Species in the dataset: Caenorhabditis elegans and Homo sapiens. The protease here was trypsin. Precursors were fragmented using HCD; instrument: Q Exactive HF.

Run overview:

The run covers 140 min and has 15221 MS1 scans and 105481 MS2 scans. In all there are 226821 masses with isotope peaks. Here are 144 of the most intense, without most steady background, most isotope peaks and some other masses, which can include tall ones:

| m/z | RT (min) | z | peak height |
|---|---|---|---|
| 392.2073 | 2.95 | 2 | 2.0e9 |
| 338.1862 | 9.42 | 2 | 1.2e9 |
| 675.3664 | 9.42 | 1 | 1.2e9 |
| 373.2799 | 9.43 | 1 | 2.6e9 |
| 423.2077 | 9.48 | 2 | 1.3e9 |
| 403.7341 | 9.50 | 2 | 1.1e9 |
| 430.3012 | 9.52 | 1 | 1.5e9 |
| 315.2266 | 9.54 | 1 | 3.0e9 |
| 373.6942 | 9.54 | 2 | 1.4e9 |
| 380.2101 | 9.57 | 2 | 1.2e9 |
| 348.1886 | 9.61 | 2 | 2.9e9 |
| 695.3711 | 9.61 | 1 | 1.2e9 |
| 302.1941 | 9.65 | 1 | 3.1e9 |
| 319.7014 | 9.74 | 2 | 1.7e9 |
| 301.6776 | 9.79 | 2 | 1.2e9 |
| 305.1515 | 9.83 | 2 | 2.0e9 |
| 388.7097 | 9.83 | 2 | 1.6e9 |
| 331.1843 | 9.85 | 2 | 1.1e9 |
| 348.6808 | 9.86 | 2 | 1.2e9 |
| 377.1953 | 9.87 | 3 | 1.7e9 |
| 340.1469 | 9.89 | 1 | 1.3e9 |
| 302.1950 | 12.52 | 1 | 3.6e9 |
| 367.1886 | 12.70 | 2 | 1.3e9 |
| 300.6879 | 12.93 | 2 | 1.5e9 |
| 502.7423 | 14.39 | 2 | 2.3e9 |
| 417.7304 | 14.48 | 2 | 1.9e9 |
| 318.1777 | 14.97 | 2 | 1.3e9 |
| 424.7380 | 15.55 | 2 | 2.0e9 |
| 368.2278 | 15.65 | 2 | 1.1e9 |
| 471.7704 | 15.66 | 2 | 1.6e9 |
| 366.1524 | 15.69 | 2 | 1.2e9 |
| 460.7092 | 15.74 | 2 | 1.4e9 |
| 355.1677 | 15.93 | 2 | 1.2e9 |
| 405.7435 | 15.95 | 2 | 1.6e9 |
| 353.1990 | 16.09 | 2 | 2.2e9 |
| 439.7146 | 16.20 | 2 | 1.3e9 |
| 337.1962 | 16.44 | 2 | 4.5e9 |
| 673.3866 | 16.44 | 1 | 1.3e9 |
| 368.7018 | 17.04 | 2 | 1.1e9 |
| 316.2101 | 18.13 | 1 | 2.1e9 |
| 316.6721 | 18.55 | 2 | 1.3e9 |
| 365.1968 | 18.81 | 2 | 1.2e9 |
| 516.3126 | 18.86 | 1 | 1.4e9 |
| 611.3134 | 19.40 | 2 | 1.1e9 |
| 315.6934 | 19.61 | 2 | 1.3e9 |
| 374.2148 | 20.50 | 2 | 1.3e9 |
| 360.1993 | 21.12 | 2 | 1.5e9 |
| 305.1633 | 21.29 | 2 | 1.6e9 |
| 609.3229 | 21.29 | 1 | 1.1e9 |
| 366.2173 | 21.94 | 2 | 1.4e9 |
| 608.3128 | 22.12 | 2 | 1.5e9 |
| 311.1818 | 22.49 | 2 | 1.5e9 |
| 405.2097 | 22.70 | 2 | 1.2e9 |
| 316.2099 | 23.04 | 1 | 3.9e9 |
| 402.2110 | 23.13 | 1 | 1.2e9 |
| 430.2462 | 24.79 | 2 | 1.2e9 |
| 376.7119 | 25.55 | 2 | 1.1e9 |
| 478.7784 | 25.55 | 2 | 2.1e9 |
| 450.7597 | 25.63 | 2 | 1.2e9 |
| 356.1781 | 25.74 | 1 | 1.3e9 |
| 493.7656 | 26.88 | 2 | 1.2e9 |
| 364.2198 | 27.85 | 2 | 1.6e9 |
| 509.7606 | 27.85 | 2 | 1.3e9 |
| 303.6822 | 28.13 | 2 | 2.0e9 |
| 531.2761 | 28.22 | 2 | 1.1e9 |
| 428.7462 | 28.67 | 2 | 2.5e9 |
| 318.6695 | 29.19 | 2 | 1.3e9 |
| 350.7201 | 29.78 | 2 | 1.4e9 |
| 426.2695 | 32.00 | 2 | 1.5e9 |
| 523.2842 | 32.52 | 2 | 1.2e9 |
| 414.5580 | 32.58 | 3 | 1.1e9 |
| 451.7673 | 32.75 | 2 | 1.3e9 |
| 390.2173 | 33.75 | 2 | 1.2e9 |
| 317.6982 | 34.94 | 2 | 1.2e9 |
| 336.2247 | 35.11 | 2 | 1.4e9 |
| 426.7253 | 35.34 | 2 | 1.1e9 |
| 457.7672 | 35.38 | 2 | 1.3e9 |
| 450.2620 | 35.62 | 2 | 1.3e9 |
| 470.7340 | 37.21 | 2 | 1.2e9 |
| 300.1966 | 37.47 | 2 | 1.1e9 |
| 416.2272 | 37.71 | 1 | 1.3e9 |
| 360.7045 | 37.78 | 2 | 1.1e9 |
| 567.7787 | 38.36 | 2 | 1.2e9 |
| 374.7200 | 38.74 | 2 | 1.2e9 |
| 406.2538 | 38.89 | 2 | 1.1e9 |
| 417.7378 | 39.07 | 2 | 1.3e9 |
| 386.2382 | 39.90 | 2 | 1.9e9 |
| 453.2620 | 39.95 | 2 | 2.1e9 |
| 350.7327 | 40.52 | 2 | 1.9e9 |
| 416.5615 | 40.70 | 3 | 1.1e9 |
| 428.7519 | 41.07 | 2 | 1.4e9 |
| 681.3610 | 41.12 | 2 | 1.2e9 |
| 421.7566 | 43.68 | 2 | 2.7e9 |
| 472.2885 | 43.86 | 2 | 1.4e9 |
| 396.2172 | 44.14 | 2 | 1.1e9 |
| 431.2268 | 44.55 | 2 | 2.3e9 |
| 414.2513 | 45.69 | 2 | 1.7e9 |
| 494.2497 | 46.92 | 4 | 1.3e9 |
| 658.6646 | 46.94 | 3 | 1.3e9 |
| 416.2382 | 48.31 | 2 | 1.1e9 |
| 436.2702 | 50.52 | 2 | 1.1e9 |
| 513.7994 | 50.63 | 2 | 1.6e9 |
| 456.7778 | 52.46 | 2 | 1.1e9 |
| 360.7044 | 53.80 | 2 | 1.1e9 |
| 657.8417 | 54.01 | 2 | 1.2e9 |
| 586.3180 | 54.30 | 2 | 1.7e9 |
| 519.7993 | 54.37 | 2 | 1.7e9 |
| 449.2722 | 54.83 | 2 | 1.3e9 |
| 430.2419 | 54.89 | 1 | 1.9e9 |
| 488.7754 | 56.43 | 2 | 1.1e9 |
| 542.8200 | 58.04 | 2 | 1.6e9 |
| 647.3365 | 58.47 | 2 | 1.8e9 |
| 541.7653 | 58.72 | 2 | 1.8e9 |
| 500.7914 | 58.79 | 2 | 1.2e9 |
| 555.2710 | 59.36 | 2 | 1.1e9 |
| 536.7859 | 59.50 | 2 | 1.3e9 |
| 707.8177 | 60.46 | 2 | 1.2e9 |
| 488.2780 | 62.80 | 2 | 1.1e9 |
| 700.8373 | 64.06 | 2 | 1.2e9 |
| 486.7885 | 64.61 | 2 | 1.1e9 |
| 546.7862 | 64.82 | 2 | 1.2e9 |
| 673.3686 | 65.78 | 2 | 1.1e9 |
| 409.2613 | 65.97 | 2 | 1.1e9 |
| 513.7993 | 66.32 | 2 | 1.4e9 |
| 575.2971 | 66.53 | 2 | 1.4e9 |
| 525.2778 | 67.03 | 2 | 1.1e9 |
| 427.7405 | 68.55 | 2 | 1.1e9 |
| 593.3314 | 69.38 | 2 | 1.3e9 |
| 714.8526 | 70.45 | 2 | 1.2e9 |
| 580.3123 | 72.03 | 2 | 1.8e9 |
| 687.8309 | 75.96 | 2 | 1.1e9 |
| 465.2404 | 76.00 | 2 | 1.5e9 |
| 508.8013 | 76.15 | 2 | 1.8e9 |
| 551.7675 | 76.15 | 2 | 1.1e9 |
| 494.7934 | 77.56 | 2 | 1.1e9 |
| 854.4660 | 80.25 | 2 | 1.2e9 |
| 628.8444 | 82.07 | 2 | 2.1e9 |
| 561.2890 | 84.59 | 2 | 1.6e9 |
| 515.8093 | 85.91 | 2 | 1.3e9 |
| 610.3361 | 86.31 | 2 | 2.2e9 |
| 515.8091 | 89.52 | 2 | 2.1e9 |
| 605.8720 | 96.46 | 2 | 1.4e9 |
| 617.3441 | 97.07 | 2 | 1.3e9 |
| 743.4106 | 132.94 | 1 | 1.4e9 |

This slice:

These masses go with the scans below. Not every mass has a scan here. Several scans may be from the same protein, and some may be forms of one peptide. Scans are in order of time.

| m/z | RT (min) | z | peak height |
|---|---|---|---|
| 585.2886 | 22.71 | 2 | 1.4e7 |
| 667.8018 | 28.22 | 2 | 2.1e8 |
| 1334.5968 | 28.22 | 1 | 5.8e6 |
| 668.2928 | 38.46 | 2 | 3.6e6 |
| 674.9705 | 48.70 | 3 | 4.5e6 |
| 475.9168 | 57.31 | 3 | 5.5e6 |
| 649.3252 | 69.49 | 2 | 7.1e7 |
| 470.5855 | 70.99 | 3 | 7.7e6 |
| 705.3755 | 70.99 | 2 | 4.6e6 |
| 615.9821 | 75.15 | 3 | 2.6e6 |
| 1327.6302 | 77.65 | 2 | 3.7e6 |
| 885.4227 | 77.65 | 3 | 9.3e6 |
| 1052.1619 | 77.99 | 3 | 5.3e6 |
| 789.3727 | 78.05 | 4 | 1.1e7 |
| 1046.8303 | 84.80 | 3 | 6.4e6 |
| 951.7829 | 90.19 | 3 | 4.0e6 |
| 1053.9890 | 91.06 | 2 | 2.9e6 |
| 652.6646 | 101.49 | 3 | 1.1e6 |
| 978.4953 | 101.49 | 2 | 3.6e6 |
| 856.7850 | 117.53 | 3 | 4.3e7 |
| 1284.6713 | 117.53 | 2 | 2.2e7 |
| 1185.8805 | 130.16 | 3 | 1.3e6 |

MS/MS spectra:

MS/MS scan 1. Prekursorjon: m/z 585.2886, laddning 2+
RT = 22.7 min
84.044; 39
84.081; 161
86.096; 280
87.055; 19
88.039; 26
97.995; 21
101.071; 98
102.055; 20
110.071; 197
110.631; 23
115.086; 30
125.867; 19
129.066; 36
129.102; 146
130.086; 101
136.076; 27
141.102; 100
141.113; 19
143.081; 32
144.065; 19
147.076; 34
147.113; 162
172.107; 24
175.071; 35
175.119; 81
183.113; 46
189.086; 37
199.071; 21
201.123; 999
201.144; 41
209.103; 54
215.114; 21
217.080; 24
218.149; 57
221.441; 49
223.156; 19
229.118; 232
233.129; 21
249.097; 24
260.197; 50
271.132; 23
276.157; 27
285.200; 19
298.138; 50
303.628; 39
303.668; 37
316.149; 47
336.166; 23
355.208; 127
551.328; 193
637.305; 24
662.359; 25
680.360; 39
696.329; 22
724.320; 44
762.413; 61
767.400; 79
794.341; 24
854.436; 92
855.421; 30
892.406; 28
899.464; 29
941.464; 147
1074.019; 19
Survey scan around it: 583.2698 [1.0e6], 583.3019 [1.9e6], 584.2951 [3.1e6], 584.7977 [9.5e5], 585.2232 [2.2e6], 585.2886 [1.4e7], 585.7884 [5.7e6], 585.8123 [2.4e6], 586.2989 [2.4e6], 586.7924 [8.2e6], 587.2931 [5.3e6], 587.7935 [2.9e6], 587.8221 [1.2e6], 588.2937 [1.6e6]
Peptide call: DLSSSEPVHAK
Posterior probability: 90%
From: Nucleolar complex protein 3 homolog (NOC3L, Q8WTT2, Homo sapiens)
Peak identities: 147.113 (y1 +K), 218.149 (y2 +A), 355.208 (y3 +H), 551.328 (y5 +PV), 767.400 (y7 +SE), 854.436 (y8 +S), 941.464 (y9 +S), 229.118 (b2 +DL), 316.149 (b3 +S), 129.102 (y1-H2O), 130.086 (y1-NH3), 662.359 (y6-H2O), 298.138 (b3-H2O), 88.039 (a1), 201.123 (a2), 147.076 (int. SS-CO), 175.071 (int. SS), 189.086 (int. SE-CO), 199.071 (int. SE-H2O), 209.103 (int. HA), 217.080 (int. SE), 84.044 (imm(E-H2O)), 84.081 (imm(K-NH3)), 86.096 (imm(L/I)), 102.055 (imm(E)), 110.071 (imm(H))

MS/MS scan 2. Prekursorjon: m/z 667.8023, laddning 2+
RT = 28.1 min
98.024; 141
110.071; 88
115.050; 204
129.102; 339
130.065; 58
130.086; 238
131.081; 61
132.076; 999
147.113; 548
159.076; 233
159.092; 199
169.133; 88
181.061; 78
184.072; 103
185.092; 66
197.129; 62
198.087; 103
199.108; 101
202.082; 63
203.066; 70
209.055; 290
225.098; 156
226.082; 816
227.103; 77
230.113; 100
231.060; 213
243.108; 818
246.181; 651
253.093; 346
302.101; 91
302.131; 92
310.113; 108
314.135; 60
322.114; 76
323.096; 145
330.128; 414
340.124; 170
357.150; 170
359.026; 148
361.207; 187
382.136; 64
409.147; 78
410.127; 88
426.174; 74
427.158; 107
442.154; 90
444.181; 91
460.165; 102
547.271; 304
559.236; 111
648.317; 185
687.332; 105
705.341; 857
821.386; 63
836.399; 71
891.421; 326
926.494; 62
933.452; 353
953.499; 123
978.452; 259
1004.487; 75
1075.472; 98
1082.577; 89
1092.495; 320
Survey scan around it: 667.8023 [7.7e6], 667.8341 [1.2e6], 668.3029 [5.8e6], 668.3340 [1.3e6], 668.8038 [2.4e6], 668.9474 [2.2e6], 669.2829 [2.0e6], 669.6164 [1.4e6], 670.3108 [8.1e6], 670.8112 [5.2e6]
Peptide call: NQNSWGTGEDVK
Posterior probability: 99%
From: Lamin-B1 (LMNB1, P20700, Homo sapiens)
Peak identities: 147.113 (y1 +K), 246.181 (y2 +V), 361.207 (y3 +D), 547.271 (y5 +GE), 648.317 (y6 +T), 705.341 (y7 +G), 891.421 (y8 +W), 978.452 (y9 +S), 1092.495 (y10 +N), 243.108 (b2 +NQ), 357.150 (b3 +N), 444.181 (b4 +S), 129.102 (y1-H2O), 130.086 (y1-NH3), 687.332 (y7-H2O), 1075.472 (y10-NH3), 225.098 (b2-H2O), 226.082 (b2-NH3), 340.124 (b3-NH3), 426.174 (b4-H2O), 427.158 (b4-NH3), 131.081 (int. GT-CO), 159.076 (int. GT), 184.072 (int. NS-H2O), 202.082 (int. NS), 302.101 (int. GED), 159.092 (imm(W))

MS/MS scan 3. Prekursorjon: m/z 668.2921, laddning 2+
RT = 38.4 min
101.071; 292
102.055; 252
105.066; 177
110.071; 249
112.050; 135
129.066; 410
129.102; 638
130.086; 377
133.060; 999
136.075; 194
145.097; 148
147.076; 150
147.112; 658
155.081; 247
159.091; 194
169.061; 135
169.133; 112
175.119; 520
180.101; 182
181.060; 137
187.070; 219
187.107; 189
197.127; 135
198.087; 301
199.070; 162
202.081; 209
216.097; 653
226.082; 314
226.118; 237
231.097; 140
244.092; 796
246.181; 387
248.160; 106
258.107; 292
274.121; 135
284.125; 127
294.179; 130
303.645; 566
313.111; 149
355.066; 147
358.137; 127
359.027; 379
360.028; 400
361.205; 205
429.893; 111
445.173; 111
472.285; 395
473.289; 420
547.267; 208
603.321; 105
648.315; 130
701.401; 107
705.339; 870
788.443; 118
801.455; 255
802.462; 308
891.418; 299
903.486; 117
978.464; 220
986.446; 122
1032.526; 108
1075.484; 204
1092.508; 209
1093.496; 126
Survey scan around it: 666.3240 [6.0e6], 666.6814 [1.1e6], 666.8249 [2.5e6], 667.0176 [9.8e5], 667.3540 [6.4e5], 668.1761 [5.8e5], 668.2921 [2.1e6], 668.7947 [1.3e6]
Compared with scan 2, the neutral mass is about 0.98 Da heavier. Recurring here: scan 2's y2, y3, y5, y6, y7, y8, y9 and y10. Shifted by that mass: that scan's b2 to 244.092, b3 to 358.137.
Peptide call: N(deam)QNSWGTGEDVK
Posterior probability: 60%
Runners-up: NQ(deam)NSWGTGEDVK 35%
Positional isomers that this scan does not fully resolve.
From: Lamin-B1 (LMNB1, P20700, Homo sapiens)
Peak identities (top candidate): 147.112 (y1 +K), 246.181 (y2 +V), 361.205 (y3 +D), 547.267 (y5 +GE), 648.315 (y6 +T), 705.339 (y7 +G), 891.418 (y8 +W), 978.464 (y9 +S), 1092.508 (y10 +N), 244.092 (b2 +N(deam)Q), 358.137 (b3 +N), 445.173 (b4 +S), 129.102 (y1-H2O), 130.086 (y1-NH3), 1075.484 (y10-NH3), 226.082 (b2-H2O), 216.097 (a2), 101.071 (imm(Q)), 102.055 (imm(E)), 159.091 (imm(W))

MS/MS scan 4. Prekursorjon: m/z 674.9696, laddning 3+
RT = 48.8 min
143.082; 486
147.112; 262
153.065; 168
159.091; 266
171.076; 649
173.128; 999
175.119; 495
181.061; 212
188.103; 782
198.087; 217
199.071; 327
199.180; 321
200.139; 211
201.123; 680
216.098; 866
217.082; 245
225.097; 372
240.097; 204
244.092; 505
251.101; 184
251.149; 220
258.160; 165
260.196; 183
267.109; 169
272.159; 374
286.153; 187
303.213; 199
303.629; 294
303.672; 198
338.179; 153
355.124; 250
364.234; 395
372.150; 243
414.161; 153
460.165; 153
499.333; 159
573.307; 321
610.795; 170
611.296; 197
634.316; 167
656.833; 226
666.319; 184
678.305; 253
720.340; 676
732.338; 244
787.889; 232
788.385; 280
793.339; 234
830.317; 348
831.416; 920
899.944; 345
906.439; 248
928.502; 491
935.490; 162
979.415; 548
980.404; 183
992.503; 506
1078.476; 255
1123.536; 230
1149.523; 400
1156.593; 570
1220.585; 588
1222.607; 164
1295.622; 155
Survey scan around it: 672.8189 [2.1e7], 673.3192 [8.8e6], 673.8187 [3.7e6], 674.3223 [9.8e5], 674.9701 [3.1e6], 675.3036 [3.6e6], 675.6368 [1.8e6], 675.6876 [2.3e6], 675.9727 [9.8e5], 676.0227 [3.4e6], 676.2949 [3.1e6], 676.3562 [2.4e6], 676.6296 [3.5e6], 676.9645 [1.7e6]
Peptide call: NTSEQDQPMGGWEM(ox)IRK
Posterior probability: 98%
From: Lamin-B1 (LMNB1, P20700, Homo sapiens)
Peak identities: 147.112 (y1 +K), 303.213 (y2 +R), 992.503 (y8), 1123.536 (y9 +M), 1220.585 (y10 +P), 610.795 (y10++), 732.338 (y12++ +DQ), 216.098 (b2 +NT), 200.139 (y3-NH3++), 499.333 (y4-CH4SO), 338.179 (y5-NH3++), 928.502 (y8-CH4SO), 1156.593 (y10-CH4SO), 666.319 (y11-NH3++), 198.087 (b2-H2O), 199.071 (b2-NH3), 414.161 (b4-H2O), 188.103 (a2), 372.150 (int. QDQ), 460.165 (int. SEQD), 159.091 (imm(W)), 611.296 (y10++ iso1)

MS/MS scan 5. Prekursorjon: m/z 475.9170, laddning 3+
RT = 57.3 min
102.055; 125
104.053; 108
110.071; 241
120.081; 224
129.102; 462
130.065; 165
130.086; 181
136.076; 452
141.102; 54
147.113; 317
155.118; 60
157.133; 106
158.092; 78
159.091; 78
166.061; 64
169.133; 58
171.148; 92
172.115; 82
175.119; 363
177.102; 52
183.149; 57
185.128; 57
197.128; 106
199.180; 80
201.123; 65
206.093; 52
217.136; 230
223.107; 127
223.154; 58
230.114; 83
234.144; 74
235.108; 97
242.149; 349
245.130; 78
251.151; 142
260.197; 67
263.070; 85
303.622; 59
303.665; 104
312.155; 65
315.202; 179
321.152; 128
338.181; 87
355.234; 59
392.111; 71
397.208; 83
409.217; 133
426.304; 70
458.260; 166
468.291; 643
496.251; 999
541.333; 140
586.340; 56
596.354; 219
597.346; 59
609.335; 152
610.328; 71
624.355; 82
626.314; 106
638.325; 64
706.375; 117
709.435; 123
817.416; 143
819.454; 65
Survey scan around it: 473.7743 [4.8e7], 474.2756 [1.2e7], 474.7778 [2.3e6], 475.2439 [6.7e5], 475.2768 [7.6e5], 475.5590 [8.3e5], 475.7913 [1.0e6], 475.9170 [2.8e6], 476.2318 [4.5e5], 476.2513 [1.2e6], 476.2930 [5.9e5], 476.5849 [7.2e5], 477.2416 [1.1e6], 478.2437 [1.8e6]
Peptide call: KLALDM(ox)EISAYR
Posterior probability: 99%
From: Lamin-B1 (LMNB1, P20700, Homo sapiens)
Peak identities: 175.119 (y1 +R), 338.181 (y2 +Y), 409.217 (y3 +A), 496.251 (y4 +S), 609.335 (y5 +I), 426.304 (b4), 541.333 (b5 +D), 817.416 (b7 +M(ox)E), 626.314 (b11++), 158.092 (y1-NH3), 321.152 (y2-NH3), 392.111 (int. DM(ox)E), 102.055 (imm(E)), 104.053 (imm(M)), 136.076 (imm(Y))

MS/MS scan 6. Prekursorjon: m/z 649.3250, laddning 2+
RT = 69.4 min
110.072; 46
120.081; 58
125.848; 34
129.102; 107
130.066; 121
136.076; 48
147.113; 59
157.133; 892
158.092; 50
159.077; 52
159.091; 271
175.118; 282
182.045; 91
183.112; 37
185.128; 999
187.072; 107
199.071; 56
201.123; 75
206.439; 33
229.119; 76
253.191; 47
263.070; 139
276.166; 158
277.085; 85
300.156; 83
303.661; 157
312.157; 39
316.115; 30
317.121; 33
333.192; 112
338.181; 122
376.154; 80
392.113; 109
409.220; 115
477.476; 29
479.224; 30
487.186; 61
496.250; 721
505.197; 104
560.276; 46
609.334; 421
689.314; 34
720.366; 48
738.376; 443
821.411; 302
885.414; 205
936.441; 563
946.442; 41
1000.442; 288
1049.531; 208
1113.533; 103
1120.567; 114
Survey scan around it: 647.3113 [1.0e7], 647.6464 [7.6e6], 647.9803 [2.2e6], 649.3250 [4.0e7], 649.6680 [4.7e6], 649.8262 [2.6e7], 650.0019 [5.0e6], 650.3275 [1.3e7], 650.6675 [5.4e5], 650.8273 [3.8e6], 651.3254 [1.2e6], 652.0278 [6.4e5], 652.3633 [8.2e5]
Relative to scan 5, this peptide measures about 128.09 Da lighter. Recurring here: that scan's y1, y2, y3, y4 and y5. Moved by the same mass: scan 5's b7 to 689.314 (b6 here).
Peptide call: LALDM(ox)EISAYR
Posterior probability: 99%
From: Lamin-B1 (LMNB1, P20700, Homo sapiens)
Peak identities: 175.118 (y1 +R), 338.181 (y2 +Y), 409.220 (y3 +A), 496.250 (y4 +S), 609.334 (y5 +I), 738.376 (y6 +E), 885.414 (y7 +M(ox)), 1000.442 (y8 +D), 1113.533 (y9 +L), 185.128 (b2 +LA), 560.276 (b5 +LDM(ox)), 689.314 (b6 +E), 158.092 (y1-NH3), 479.224 (y4-NH3), 720.366 (y6-H2O), 821.411 (y7-CH4SO), 936.441 (y8-CH4SO), 1120.567 (y10-CH4SO), 157.133 (a2), 159.077 (int. SA), 183.112 (int. IS-H2O), 201.123 (int. IS), 229.119 (int. LD), 263.070 (int. DM(ox)), 277.085 (int. M(ox)E), 300.156 (int. ALD), 376.154 (int. LDM(ox)), 392.113 (int. DM(ox)E), 505.197 (int. LDM(ox)E), 136.076 (imm(Y))

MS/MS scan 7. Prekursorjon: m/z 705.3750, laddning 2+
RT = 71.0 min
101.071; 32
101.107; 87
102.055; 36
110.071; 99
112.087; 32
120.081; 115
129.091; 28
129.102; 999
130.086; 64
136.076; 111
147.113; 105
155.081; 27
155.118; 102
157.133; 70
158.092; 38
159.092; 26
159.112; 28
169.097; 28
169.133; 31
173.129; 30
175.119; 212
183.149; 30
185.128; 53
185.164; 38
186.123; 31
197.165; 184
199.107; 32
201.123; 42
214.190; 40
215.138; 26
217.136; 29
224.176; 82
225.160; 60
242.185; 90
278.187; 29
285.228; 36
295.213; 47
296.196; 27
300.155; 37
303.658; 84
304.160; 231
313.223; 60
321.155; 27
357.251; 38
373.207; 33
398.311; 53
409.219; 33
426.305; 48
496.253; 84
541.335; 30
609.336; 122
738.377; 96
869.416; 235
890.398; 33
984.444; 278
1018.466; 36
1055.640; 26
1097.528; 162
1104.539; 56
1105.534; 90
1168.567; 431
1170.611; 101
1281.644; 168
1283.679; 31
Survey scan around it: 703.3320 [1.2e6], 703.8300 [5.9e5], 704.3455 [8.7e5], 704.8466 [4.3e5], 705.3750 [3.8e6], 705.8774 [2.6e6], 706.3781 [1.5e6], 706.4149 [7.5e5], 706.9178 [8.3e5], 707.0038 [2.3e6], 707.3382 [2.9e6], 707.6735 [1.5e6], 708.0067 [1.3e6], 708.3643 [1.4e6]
Relative to scan 5, this peptide measures about 15.99 Da lighter. The peaks in common include scan 5's b4, b5, y1, y3, y4 and y5.
Peptide call: KLALDMEISAYR
Posterior probability: 99%
From: Lamin-B1 (LMNB1, P20700, Homo sapiens)
Peak identities: 175.119 (y1 +R), 409.219 (y3 +AY), 496.253 (y4 +S), 609.336 (y5 +I), 738.377 (y6 +E), 869.416 (y7 +M), 984.444 (y8 +D), 1097.528 (y9 +L), 1168.567 (y10 +A), 1281.644 (y11 +L), 242.185 (b2 +KL), 313.223 (b3 +A), 426.305 (b4 +L), 541.335 (b5 +D), 158.092 (y1-NH3), 321.155 (y2-NH3), 224.176 (b2-H2O), 225.160 (b2-NH3), 295.213 (b3-H2O), 296.196 (b3-NH3), 101.107 (a1), 214.190 (a2), 285.228 (a3), 398.311 (a4), 157.133 (int. LA-CO), 173.129 (int. IS-CO), 185.128 (int. LA), 201.123 (int. IS), 300.155 (int. ALD), 102.055 (imm(E)), 112.087 (imm(R-NH3)), 136.076 (imm(Y))

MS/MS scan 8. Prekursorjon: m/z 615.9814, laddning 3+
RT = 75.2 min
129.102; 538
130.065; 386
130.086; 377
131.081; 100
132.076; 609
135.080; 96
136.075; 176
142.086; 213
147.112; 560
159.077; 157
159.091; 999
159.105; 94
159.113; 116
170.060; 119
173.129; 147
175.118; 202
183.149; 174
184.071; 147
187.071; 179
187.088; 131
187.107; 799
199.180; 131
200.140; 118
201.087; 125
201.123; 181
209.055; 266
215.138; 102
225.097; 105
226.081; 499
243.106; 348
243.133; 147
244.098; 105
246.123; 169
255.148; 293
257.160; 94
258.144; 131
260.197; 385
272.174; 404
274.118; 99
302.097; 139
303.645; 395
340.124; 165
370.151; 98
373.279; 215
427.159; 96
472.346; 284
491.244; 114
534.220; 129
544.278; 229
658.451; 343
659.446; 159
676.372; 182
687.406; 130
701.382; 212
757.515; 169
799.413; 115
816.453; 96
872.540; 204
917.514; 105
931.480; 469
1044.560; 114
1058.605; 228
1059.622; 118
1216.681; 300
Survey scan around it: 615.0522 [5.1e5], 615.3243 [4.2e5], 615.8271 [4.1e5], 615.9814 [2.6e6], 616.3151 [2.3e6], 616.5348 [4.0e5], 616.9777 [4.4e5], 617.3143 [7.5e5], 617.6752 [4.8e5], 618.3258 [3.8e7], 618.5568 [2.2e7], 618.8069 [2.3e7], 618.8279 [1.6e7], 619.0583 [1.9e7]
Compared with scan 2, the neutral mass is about 511.33 Da heavier. Shared peaks include scan 2's b2 and y1. Moved by the same mass: scan 2's y2 to 757.515 (y6 here), y3 to 872.540 (y7 here), y5 to 1058.605 (y9 here), y7 to 1216.681 (y11 here).
Peptide call: NQNSWGTGEDVK(cm)VILK
Posterior probability: 75%
Runners-up: other 25%
From: Lamin-B1 (LMNB1, P20700, Homo sapiens), if the peptide is right
Peak identities: 147.112 (y1 +K), 260.197 (y2 +L), 373.279 (y3 +I), 472.346 (y4 +V), 658.451 (y5 +K(cm)), 757.515 (y6 +V), 872.540 (y7 +D), 1058.605 (y9 +GE), 1216.681 (y11 +GT), 243.106 (b2 +NQ), 129.102 (y1-H2O), 130.086 (y1-NH3), 225.097 (b2-H2O), 226.081 (b2-NH3), 340.124 (b3-NH3), 427.159 (b4-NH3), 302.097 (int. GED), 159.091 (imm(W))

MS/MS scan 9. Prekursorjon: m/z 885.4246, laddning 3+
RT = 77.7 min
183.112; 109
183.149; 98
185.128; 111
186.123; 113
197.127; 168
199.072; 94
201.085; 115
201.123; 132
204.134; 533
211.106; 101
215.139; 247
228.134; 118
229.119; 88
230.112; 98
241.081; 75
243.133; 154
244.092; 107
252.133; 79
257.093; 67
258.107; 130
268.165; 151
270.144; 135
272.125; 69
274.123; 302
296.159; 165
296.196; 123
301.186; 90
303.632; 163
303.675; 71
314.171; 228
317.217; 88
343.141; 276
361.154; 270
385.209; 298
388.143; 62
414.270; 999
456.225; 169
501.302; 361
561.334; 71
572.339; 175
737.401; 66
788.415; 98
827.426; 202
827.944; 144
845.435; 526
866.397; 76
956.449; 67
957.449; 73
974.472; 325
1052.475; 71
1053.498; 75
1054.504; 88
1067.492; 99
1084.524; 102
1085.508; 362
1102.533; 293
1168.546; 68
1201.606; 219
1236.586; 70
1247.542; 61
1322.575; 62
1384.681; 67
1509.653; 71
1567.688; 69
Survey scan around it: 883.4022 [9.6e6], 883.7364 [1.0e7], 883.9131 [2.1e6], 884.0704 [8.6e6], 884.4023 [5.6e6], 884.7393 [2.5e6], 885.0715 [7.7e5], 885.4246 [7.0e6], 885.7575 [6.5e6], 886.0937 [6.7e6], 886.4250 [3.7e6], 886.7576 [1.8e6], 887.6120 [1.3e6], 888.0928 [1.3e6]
Peptide call: IC(cam)SIYTQSGENSLVQEGSEASPIGK
Posterior probability: 99%
From: Ribosomal biogenesis protein LAS1L (LAS1L, Q9Y4W2, Homo sapiens)
Peak identities: 204.134 (y2 +GK), 317.217 (y3 +I), 414.270 (y4 +P), 501.302 (y5 +S), 572.339 (y6 +A), 788.415 (y8 +SE), 845.435 (y9 +G), 974.472 (y10 +E), 1102.533 (y11 +Q), 1201.606 (y12 +V), 274.123 (b2 +IC(cam)), 361.154 (b3 +S), 866.397 (b7), 186.123 (y2-H2O), 827.426 (y9-H2O), 957.449 (y10-NH3), 1084.524 (y11-H2O), 1085.508 (y11-NH3), 1384.681 (y14-NH3), 343.141 (b3-H2O), 456.225 (b4-H2O), 1322.575 (b12-H2O), 183.112 (int. SI-H2O), 201.085 (int. EA), 201.123 (int. SI), 228.134 (int. VQ), 230.112 (int. TQ), 244.092 (int. EN), 258.107 (int. QE), 268.165 (int. PIG), 388.143 (int. SGEN)

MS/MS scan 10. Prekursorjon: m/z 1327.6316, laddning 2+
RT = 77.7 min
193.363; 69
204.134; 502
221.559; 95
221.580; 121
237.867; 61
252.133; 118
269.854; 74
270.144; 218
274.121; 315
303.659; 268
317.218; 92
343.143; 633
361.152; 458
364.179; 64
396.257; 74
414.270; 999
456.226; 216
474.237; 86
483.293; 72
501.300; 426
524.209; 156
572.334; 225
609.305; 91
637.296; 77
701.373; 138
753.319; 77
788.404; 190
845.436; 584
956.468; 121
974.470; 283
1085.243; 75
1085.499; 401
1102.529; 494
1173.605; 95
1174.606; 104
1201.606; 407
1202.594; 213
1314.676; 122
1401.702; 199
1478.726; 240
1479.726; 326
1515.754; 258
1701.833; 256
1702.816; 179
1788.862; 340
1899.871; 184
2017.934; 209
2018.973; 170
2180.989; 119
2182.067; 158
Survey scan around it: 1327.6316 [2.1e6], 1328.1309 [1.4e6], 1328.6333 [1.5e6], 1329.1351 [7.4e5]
Same neutral mass as scan 9, at another charge and at about the same time. The peaks in common include scan 9's y4, y5, y6, y8, y9, y10, y11 and y12.
Peptide call: IC(cam)SIYTQSGENSLVQEGSEASPIGK
Posterior probability: 99%
From: Ribosomal biogenesis protein LAS1L (LAS1L, Q9Y4W2, Homo sapiens)
Peak identities: 204.134 (y2 +GK), 317.218 (y3 +I), 414.270 (y4 +P), 501.300 (y5 +S), 572.334 (y6 +A), 701.373 (y7 +E), 788.404 (y8 +S), 845.436 (y9 +G), 974.470 (y10 +E), 1102.529 (y11 +Q), 1201.606 (y12 +V), 1314.676 (y13 +L), 1401.702 (y14 +S), 1515.754 (y15 +N), 1701.833 (y17 +GE), 1788.862 (y18 +S), 2017.934 (y20 +TQ), 2180.989 (y21 +Y), 274.121 (b2 +IC(cam)), 361.152 (b3 +S), 474.237 (b4 +I), 637.296 (b5 +Y), 396.257 (y4-H2O), 483.293 (y5-H2O), 956.468 (y10-H2O), 1085.499 (y11-NH3), 1899.871 (y19-NH3), 343.143 (b3-H2O), 456.226 (b4-H2O), 609.305 (a5)

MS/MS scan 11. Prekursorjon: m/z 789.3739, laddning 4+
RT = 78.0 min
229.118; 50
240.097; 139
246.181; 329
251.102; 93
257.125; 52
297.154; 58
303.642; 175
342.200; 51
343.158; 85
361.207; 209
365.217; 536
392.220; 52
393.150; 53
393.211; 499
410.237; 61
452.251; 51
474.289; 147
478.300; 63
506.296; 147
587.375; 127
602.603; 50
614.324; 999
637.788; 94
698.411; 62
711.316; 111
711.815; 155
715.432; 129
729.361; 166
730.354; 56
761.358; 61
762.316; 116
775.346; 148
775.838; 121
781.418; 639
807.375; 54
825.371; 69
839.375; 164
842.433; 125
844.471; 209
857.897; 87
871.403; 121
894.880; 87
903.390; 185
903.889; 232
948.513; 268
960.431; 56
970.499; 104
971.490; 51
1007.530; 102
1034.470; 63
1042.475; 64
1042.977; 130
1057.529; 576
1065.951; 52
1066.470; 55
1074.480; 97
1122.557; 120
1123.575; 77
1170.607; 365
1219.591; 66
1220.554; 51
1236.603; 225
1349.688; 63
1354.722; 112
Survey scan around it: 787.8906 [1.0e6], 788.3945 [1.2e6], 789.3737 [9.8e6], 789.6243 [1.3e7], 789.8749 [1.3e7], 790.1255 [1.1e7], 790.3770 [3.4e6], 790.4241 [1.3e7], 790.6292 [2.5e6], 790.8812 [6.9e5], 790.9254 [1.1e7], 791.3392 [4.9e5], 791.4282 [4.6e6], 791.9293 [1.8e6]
Peptide call: EREM(ox)AEIRDQM(ox)QQQLNDYEQLLDVK
Posterior probability: 99%
From: Lamin-B1 (LMNB1, P20700, Homo sapiens)
Peak identities: 246.181 (y2 +VK), 361.207 (y3 +D), 474.289 (y4 +L), 587.375 (y5 +L), 715.432 (y6 +Q), 844.471 (y7 +E), 1007.530 (y8 +Y), 1122.557 (y9 +D), 1236.603 (y10 +N), 1349.688 (y11 +L), 762.316 (b6), 637.788 (b10++), 711.316 (b11++ +M(ox)), 775.346 (b12++ +Q), 839.375 (b13++ +Q), 903.390 (b14++ +Q), 602.603 (b14+++), 1074.480 (b17++ +LND), 698.411 (y6-NH3), 1219.591 (y10-NH3), 894.880 (b14-NH3++), 1065.951 (b17-NH3++), 342.200 (int. LLD), 343.158 (int. LND), 711.815 (b11++ iso1), 903.889 (b14++ iso1)

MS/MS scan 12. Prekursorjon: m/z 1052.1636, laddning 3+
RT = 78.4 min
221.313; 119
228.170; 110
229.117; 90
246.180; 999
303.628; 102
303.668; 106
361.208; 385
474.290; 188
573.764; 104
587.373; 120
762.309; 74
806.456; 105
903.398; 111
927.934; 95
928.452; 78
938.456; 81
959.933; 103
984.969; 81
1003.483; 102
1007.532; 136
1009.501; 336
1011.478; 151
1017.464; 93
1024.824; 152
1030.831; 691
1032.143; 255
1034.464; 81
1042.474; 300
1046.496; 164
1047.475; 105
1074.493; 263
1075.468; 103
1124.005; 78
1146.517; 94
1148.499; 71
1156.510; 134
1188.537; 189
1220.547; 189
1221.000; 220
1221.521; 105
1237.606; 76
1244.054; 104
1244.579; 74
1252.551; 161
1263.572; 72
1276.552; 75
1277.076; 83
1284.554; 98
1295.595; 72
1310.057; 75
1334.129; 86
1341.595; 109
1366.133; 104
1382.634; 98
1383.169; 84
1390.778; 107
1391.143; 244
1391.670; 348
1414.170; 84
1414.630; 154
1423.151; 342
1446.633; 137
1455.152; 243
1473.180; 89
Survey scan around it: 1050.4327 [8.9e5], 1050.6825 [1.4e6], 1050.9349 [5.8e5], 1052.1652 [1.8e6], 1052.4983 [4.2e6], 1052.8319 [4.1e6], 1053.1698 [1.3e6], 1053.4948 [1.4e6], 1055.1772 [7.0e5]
The same neutral mass as scan 11, in a different charge state and at about the same time. The peaks in common include that scan's b6, b14++, b17++, y2, y3, y4, y5 and y8.
Peptide call: EREM(ox)AEIRDQM(ox)QQQLNDYEQLLDVK
Posterior probability: 90%
From: Lamin-B1 (LMNB1, P20700, Homo sapiens)
Peak identities: 246.180 (y2 +VK), 361.208 (y3 +D), 474.290 (y4 +L), 587.373 (y5 +L), 1007.532 (y8 +YEQ), 762.309 (b6), 1146.517 (b9 +IRD), 573.764 (b9++), 903.398 (b14++), 959.933 (b15++ +L), 1074.493 (b17++ +ND), 1220.547 (b19++ +YE), 1284.554 (b20++ +Q), 1455.152 (b23++ +LLD), 228.170 (y2-H2O), 1446.633 (b23-NH3++), 1030.831 (p-CH4SO+++), 1046.496 (p-NH3+++)

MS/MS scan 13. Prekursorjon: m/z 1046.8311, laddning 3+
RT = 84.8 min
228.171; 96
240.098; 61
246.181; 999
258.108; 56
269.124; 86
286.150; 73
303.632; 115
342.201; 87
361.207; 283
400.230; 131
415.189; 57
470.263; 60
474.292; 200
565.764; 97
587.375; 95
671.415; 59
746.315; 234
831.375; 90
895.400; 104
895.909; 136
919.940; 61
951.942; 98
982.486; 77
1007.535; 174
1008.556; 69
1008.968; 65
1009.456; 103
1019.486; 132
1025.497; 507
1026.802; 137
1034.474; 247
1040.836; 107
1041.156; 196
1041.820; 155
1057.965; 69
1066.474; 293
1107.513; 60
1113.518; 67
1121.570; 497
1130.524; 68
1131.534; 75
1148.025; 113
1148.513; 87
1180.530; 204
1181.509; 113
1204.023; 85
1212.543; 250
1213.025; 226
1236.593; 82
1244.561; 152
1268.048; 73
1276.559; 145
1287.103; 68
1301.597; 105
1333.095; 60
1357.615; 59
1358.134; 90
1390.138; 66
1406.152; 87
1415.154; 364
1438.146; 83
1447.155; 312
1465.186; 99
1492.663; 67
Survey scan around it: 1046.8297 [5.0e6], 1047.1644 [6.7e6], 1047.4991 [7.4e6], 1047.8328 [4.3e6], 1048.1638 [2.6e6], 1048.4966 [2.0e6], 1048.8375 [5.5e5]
Against scan 11, this peptide measures about 16.00 Da lighter. Recurring here: that scan's y2, y3, y4, y5, y8 and y10. Moved by the same mass, divided by the ion's charge: scan 11's b6 to 746.315, b13++ to 831.375, b14++ to 895.400, b17++ to 1066.474.
Peptide call: EREMAEIRDQM(ox)QQQLNDYEQLLDVK
Posterior probability: 98%
From: Lamin-B1 (LMNB1, P20700, Homo sapiens)
Peak identities: 246.181 (y2 +VK), 361.207 (y3 +D), 474.292 (y4 +L), 587.375 (y5 +L), 1007.535 (y8 +YEQ), 1236.593 (y10 +ND), 286.150 (b2 +ER), 415.189 (b3 +E), 746.315 (b6 +MAE), 1130.524 (b9 +IRD), 565.764 (b9++), 831.375 (b13++), 895.400 (b14++ +Q), 951.942 (b15++ +L), 1008.968 (b16++ +N), 1066.474 (b17++ +D), 1148.025 (b18++ +Y), 1212.543 (b19++ +E), 1276.559 (b20++ +Q), 1333.095 (b21++ +L), 1447.155 (b23++ +LD), 228.171 (y2-H2O), 1131.534 (y18-H2O++), 269.124 (b2-NH3), 1057.965 (b17-NH3++), 1204.023 (b19-NH3++), 1268.048 (b20-NH3++), 1438.146 (b23-H2O++), 1025.497 (p-CH4SO+++), 1040.836 (p-H2O+++), 1041.156 (p-NH3+++), 240.098 (int. EQ-H2O), 258.108 (int. EQ), 342.201 (int. LLD), 470.263 (int. QLLD), 895.909 (b14++ iso1)

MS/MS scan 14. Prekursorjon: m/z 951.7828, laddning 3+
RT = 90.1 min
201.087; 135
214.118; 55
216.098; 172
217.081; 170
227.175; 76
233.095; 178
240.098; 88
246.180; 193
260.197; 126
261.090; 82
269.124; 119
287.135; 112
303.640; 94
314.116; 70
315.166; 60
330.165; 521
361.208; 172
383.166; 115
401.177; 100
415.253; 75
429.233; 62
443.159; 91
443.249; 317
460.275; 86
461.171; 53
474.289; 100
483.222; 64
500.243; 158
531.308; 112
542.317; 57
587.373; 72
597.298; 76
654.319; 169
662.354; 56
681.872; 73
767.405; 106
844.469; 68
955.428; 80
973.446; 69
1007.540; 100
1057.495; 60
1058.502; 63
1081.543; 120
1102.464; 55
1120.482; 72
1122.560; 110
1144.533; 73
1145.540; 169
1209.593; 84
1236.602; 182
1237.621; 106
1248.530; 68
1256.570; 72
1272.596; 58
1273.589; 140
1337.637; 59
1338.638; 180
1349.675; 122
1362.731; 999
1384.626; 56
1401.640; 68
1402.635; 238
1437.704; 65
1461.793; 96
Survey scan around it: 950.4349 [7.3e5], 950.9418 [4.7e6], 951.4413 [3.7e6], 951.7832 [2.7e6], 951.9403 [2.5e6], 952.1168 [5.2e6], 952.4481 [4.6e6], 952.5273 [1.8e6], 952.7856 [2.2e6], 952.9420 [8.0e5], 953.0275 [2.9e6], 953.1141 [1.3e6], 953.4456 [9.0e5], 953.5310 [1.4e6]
Compared with scan 13, this peptide measures about 285.14 Da lighter. The peaks in common include that scan's y2, y3, y4, y5, y8 and y10. Moved by the same mass: that scan's b6 to 461.171 (b4 here).
Peptide call: EMAEIRDQM(ox)QQQLNDYEQLLDVK
Posterior probability: 99%
From: Lamin-B1 (LMNB1, P20700, Homo sapiens)
Peak identities: 246.180 (y2 +VK), 361.208 (y3 +D), 474.289 (y4 +L), 587.373 (y5 +L), 844.469 (y7 +EQ), 1007.540 (y8 +Y), 1122.560 (y9 +D), 1236.602 (y10 +N), 1349.675 (y11 +L), 261.090 (b2 +EM), 461.171 (b4 +AE), 973.446 (b8), 1120.482 (b9 +M(ox)), 1248.530 (b10 +Q), 314.116 (b3-H2O), 443.159 (b4-H2O), 955.428 (b8-H2O), 1102.464 (b9-H2O), 233.095 (a2)
Apparently also in the isolation window: NATNVEQSFM(ox)TMAAEIK, 2+, precursor 950.94. Ions: 260.197 (y2), 287.135 (b3), 401.177 (b4), 460.275 (y4), 500.243 (b5), 531.308 (y5), 662.354 (y6), 1057.495 (y9), 1144.533 (y10), 1272.596 (y11), 1401.640 (y12)

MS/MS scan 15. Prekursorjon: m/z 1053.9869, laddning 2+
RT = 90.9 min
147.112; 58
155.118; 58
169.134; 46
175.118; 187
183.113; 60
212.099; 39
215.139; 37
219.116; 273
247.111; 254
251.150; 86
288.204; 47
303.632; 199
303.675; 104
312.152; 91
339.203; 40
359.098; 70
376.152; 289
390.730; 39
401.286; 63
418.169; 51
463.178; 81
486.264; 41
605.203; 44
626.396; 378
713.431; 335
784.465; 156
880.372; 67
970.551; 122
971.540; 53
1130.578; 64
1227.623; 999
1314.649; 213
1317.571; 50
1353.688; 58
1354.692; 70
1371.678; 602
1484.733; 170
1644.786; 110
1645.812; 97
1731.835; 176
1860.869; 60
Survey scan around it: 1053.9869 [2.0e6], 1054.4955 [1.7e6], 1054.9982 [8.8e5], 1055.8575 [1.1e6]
Peptide call: M(ox)VESC(cam)LGSPC(cam)WASPQLLR
Posterior probability: 99%
From: Ribosomal biogenesis protein LAS1L (LAS1L, Q9Y4W2, Homo sapiens)
Peak identities: 175.118 (y1 +R), 288.204 (y2 +L), 401.286 (y3 +L), 626.396 (y5 +PQ), 713.431 (y6 +S), 784.465 (y7 +A), 970.551 (y8 +W), 1130.578 (y9 +C(cam)), 1227.623 (y10 +P), 1314.649 (y11 +S), 1371.678 (y12 +G), 1644.786 (y14 +C(cam)L), 1731.835 (y15 +S), 1860.869 (y16 +E), 247.111 (b2 +M(ox)V), 376.152 (b3 +E), 463.178 (b4 +S), 1353.688 (y12-H2O), 183.113 (b2-CH4SO), 312.152 (b3-CH4SO), 605.203 (b5-H2O), 219.116 (a2), 339.203 (int. PQL), 1354.692 (y12-H2O iso1)

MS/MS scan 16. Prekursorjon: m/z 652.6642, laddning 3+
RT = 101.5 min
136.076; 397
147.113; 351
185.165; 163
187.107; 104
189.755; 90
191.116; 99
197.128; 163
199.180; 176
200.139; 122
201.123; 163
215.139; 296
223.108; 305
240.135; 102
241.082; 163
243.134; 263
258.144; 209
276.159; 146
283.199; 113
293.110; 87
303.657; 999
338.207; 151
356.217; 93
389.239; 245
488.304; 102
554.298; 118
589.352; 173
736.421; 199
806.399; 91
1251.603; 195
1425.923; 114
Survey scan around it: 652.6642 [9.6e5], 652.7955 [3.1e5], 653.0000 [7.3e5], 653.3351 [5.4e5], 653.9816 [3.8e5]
Peptide call: ELLVSYEEEQFTVLEK
Posterior probability: 99%
From: Ribosomal biogenesis protein LAS1L (LAS1L, Q9Y4W2, Homo sapiens)
Peak identities: 147.113 (y1 +K), 276.159 (y2 +E), 389.239 (y3 +L), 488.304 (y4 +V), 589.352 (y5 +T), 736.421 (y6 +F), 1251.603 (y10), 243.134 (b2 +EL), 356.217 (b3 +L), 258.144 (y2-H2O), 338.207 (b3-H2O), 215.139 (a2), 187.107 (int. VS), 201.123 (int. TV), 293.110 (int. YE), 136.076 (imm(Y))

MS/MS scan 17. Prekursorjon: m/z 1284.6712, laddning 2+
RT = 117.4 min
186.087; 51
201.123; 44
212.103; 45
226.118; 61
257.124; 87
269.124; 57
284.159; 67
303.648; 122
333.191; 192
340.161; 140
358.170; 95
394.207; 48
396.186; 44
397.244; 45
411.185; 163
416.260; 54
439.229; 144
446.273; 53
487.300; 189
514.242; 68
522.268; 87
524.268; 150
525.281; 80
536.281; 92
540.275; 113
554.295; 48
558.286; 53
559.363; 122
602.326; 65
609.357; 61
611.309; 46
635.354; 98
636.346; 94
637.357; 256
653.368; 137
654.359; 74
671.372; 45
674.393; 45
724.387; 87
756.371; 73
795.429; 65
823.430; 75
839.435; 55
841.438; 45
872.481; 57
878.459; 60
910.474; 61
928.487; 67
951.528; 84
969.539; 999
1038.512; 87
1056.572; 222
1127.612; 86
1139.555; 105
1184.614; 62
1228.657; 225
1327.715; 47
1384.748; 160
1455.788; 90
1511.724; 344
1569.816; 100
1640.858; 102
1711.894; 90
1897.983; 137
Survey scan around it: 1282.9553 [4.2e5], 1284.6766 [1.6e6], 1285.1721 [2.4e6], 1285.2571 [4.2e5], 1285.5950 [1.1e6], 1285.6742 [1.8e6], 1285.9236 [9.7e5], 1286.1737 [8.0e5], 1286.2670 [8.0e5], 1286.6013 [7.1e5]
Peptide call: AGQTVTIWAANAGVTASPPTDLIWK
Posterior probability: 99%
From: Lamin-B1 (LMNB1, P20700, Homo sapiens)
Peak identities: 333.191 (y2 +WK), 446.273 (y3 +I), 559.363 (y4 +L), 674.393 (y5 +D), 872.481 (y7 +PT), 969.539 (y8 +P), 1056.572 (y9 +S), 1127.612 (y10 +A), 1228.657 (y11 +T), 1327.715 (y12 +V), 1384.748 (y13 +G), 1455.788 (y14 +A), 1569.816 (y15 +N), 1640.858 (y16 +A), 1711.894 (y17 +A), 1897.983 (y18 +W), 257.124 (b3 +AGQ), 358.170 (b4 +T), 558.286 (b6 +VT), 671.372 (b7 +I), 928.487 (b9 +WA), 1184.614 (b12 +ANA), 951.528 (y8-H2O), 340.161 (b4-H2O), 439.229 (b5-H2O), 540.275 (b6-H2O), 653.368 (b7-H2O), 839.435 (b8-H2O), 910.474 (b9-H2O), 186.087 (int. GQ), 201.123 (int. TV), 411.185 (int. PPTD), 524.268 (int. PPTDL), 637.357 (int. PPTDLI)

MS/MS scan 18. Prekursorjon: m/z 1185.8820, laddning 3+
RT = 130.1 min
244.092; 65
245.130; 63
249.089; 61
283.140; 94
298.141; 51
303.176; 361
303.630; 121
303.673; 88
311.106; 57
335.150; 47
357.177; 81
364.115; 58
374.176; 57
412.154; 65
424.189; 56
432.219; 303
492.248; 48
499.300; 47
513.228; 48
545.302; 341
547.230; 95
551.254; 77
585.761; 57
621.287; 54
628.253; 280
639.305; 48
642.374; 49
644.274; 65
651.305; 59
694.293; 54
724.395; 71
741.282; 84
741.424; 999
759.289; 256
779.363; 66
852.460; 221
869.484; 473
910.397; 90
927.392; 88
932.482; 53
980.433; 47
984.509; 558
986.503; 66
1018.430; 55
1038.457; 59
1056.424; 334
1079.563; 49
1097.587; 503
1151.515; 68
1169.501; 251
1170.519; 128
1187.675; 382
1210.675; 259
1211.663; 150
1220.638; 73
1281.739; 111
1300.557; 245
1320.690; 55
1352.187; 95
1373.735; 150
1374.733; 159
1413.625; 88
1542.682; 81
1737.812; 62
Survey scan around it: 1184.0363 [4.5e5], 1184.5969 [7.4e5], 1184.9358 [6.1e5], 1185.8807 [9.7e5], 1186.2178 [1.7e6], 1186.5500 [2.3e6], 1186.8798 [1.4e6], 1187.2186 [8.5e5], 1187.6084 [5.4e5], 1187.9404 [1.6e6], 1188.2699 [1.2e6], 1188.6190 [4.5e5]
Peptide call: MPGQTEDPAELMLENYDTM(ox)YLLDQPVLEQR
Posterior probability: 99%
From: Ribosomal biogenesis protein LAS1L (LAS1L, Q9Y4W2, Homo sapiens)
Peak identities: 303.176 (y2 +QR), 432.219 (y3 +E), 545.302 (y4 +L), 741.424 (y6 +PV), 869.484 (y7 +Q), 984.509 (y8 +D), 1097.587 (y9 +L), 1210.675 (y10 +L), 1373.735 (y11 +Y), 644.274 (b6), 759.289 (b7 +D), 927.392 (b9 +PA), 1056.424 (b10 +E), 1169.501 (b11 +L), 1300.557 (b12 +M), 1413.625 (b13 +L), 1542.682 (b14 +E), 724.395 (y6-NH3), 852.460 (y7-NH3), 741.282 (b7-H2O), 1151.515 (b11-H2O), 244.092 (int. EN), 245.130 (int. LM), 249.089 (int. TM(ox)), 283.140 (int. PGQ), 298.141 (int. PAE), 311.106 (int. M(ox)Y), 357.177 (int. LEN), 364.115 (int. DTM(ox)), 412.154 (int. TM(ox)Y), 424.189 (int. M(ox)YL), 513.228 (int. PGQTE), 628.253 (int. PGQTED), 1374.733 (y11 iso1)

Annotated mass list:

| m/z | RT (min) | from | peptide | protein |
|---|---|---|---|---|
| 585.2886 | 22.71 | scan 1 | DLSSSEPVHAK | NOC3L |
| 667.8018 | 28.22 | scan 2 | NQNSWGTGEDVK | LMNB1 |
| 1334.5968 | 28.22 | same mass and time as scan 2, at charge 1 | NQNSWGTGEDVK | LMNB1 |
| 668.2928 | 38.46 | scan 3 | N(deam)QNSWGTGEDVK (site uncertain) | LMNB1 |
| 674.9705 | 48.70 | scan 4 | NTSEQDQPMGGWEM(ox)IRK | LMNB1 |
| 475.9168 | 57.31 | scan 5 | KLALDM(ox)EISAYR | LMNB1 |
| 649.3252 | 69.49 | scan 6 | LALDM(ox)EISAYR | LMNB1 |
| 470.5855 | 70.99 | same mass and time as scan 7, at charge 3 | KLALDMEISAYR | LMNB1 |
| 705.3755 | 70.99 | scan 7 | KLALDMEISAYR | LMNB1 |
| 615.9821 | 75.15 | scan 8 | NQNSWGTGEDVK(cm)VILK (uncertain) | LMNB1, if the peptide is right |
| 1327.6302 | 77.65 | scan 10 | IC(cam)SIYTQSGENSLVQEGSEASPIGK | LAS1L |
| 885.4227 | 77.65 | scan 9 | IC(cam)SIYTQSGENSLVQEGSEASPIGK | LAS1L |
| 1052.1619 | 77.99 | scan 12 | EREM(ox)AEIRDQM(ox)QQQLNDYEQLLDVK | LMNB1 |
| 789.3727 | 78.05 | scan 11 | EREM(ox)AEIRDQM(ox)QQQLNDYEQLLDVK | LMNB1 |
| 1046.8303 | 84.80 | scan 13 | EREMAEIRDQM(ox)QQQLNDYEQLLDVK | LMNB1 |
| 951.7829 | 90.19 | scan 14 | EMAEIRDQM(ox)QQQLNDYEQLLDVK | LMNB1 |
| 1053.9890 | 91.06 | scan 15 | M(ox)VESC(cam)LGSPC(cam)WASPQLLR | LAS1L |
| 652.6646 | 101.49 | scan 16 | ELLVSYEEEQFTVLEK | LAS1L |
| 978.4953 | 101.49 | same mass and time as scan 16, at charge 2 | ELLVSYEEEQFTVLEK | LAS1L |
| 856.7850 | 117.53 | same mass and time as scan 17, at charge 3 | AGQTVTIWAANAGVTASPPTDLIWK | LMNB1 |
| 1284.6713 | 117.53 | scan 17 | AGQTVTIWAANAGVTASPPTDLIWK | LMNB1 |
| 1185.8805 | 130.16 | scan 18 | MPGQTEDPAELMLENYDTM(ox)YLLDQPVLEQR | LAS1L |

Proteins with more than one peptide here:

- Scans 2, 3, 4, 5, 6, 7, 11, 12, 13, 14 and 17: 7 peptides of Lamin-B1 (LMNB1, P20700, Homo sapiens). These scans cover residues 343-378, 458-474 and 492-528 of its 586 residues. Scan 8 may belong here too.
- Scans 9, 10, 15, 16 and 18: 4 peptides of Ribosomal biogenesis protein LAS1L (LAS1L, Q9Y4W2, Homo sapiens). These scans cover residues 271-286, 465-482, 503-527 and 655-684 of its 734 residues.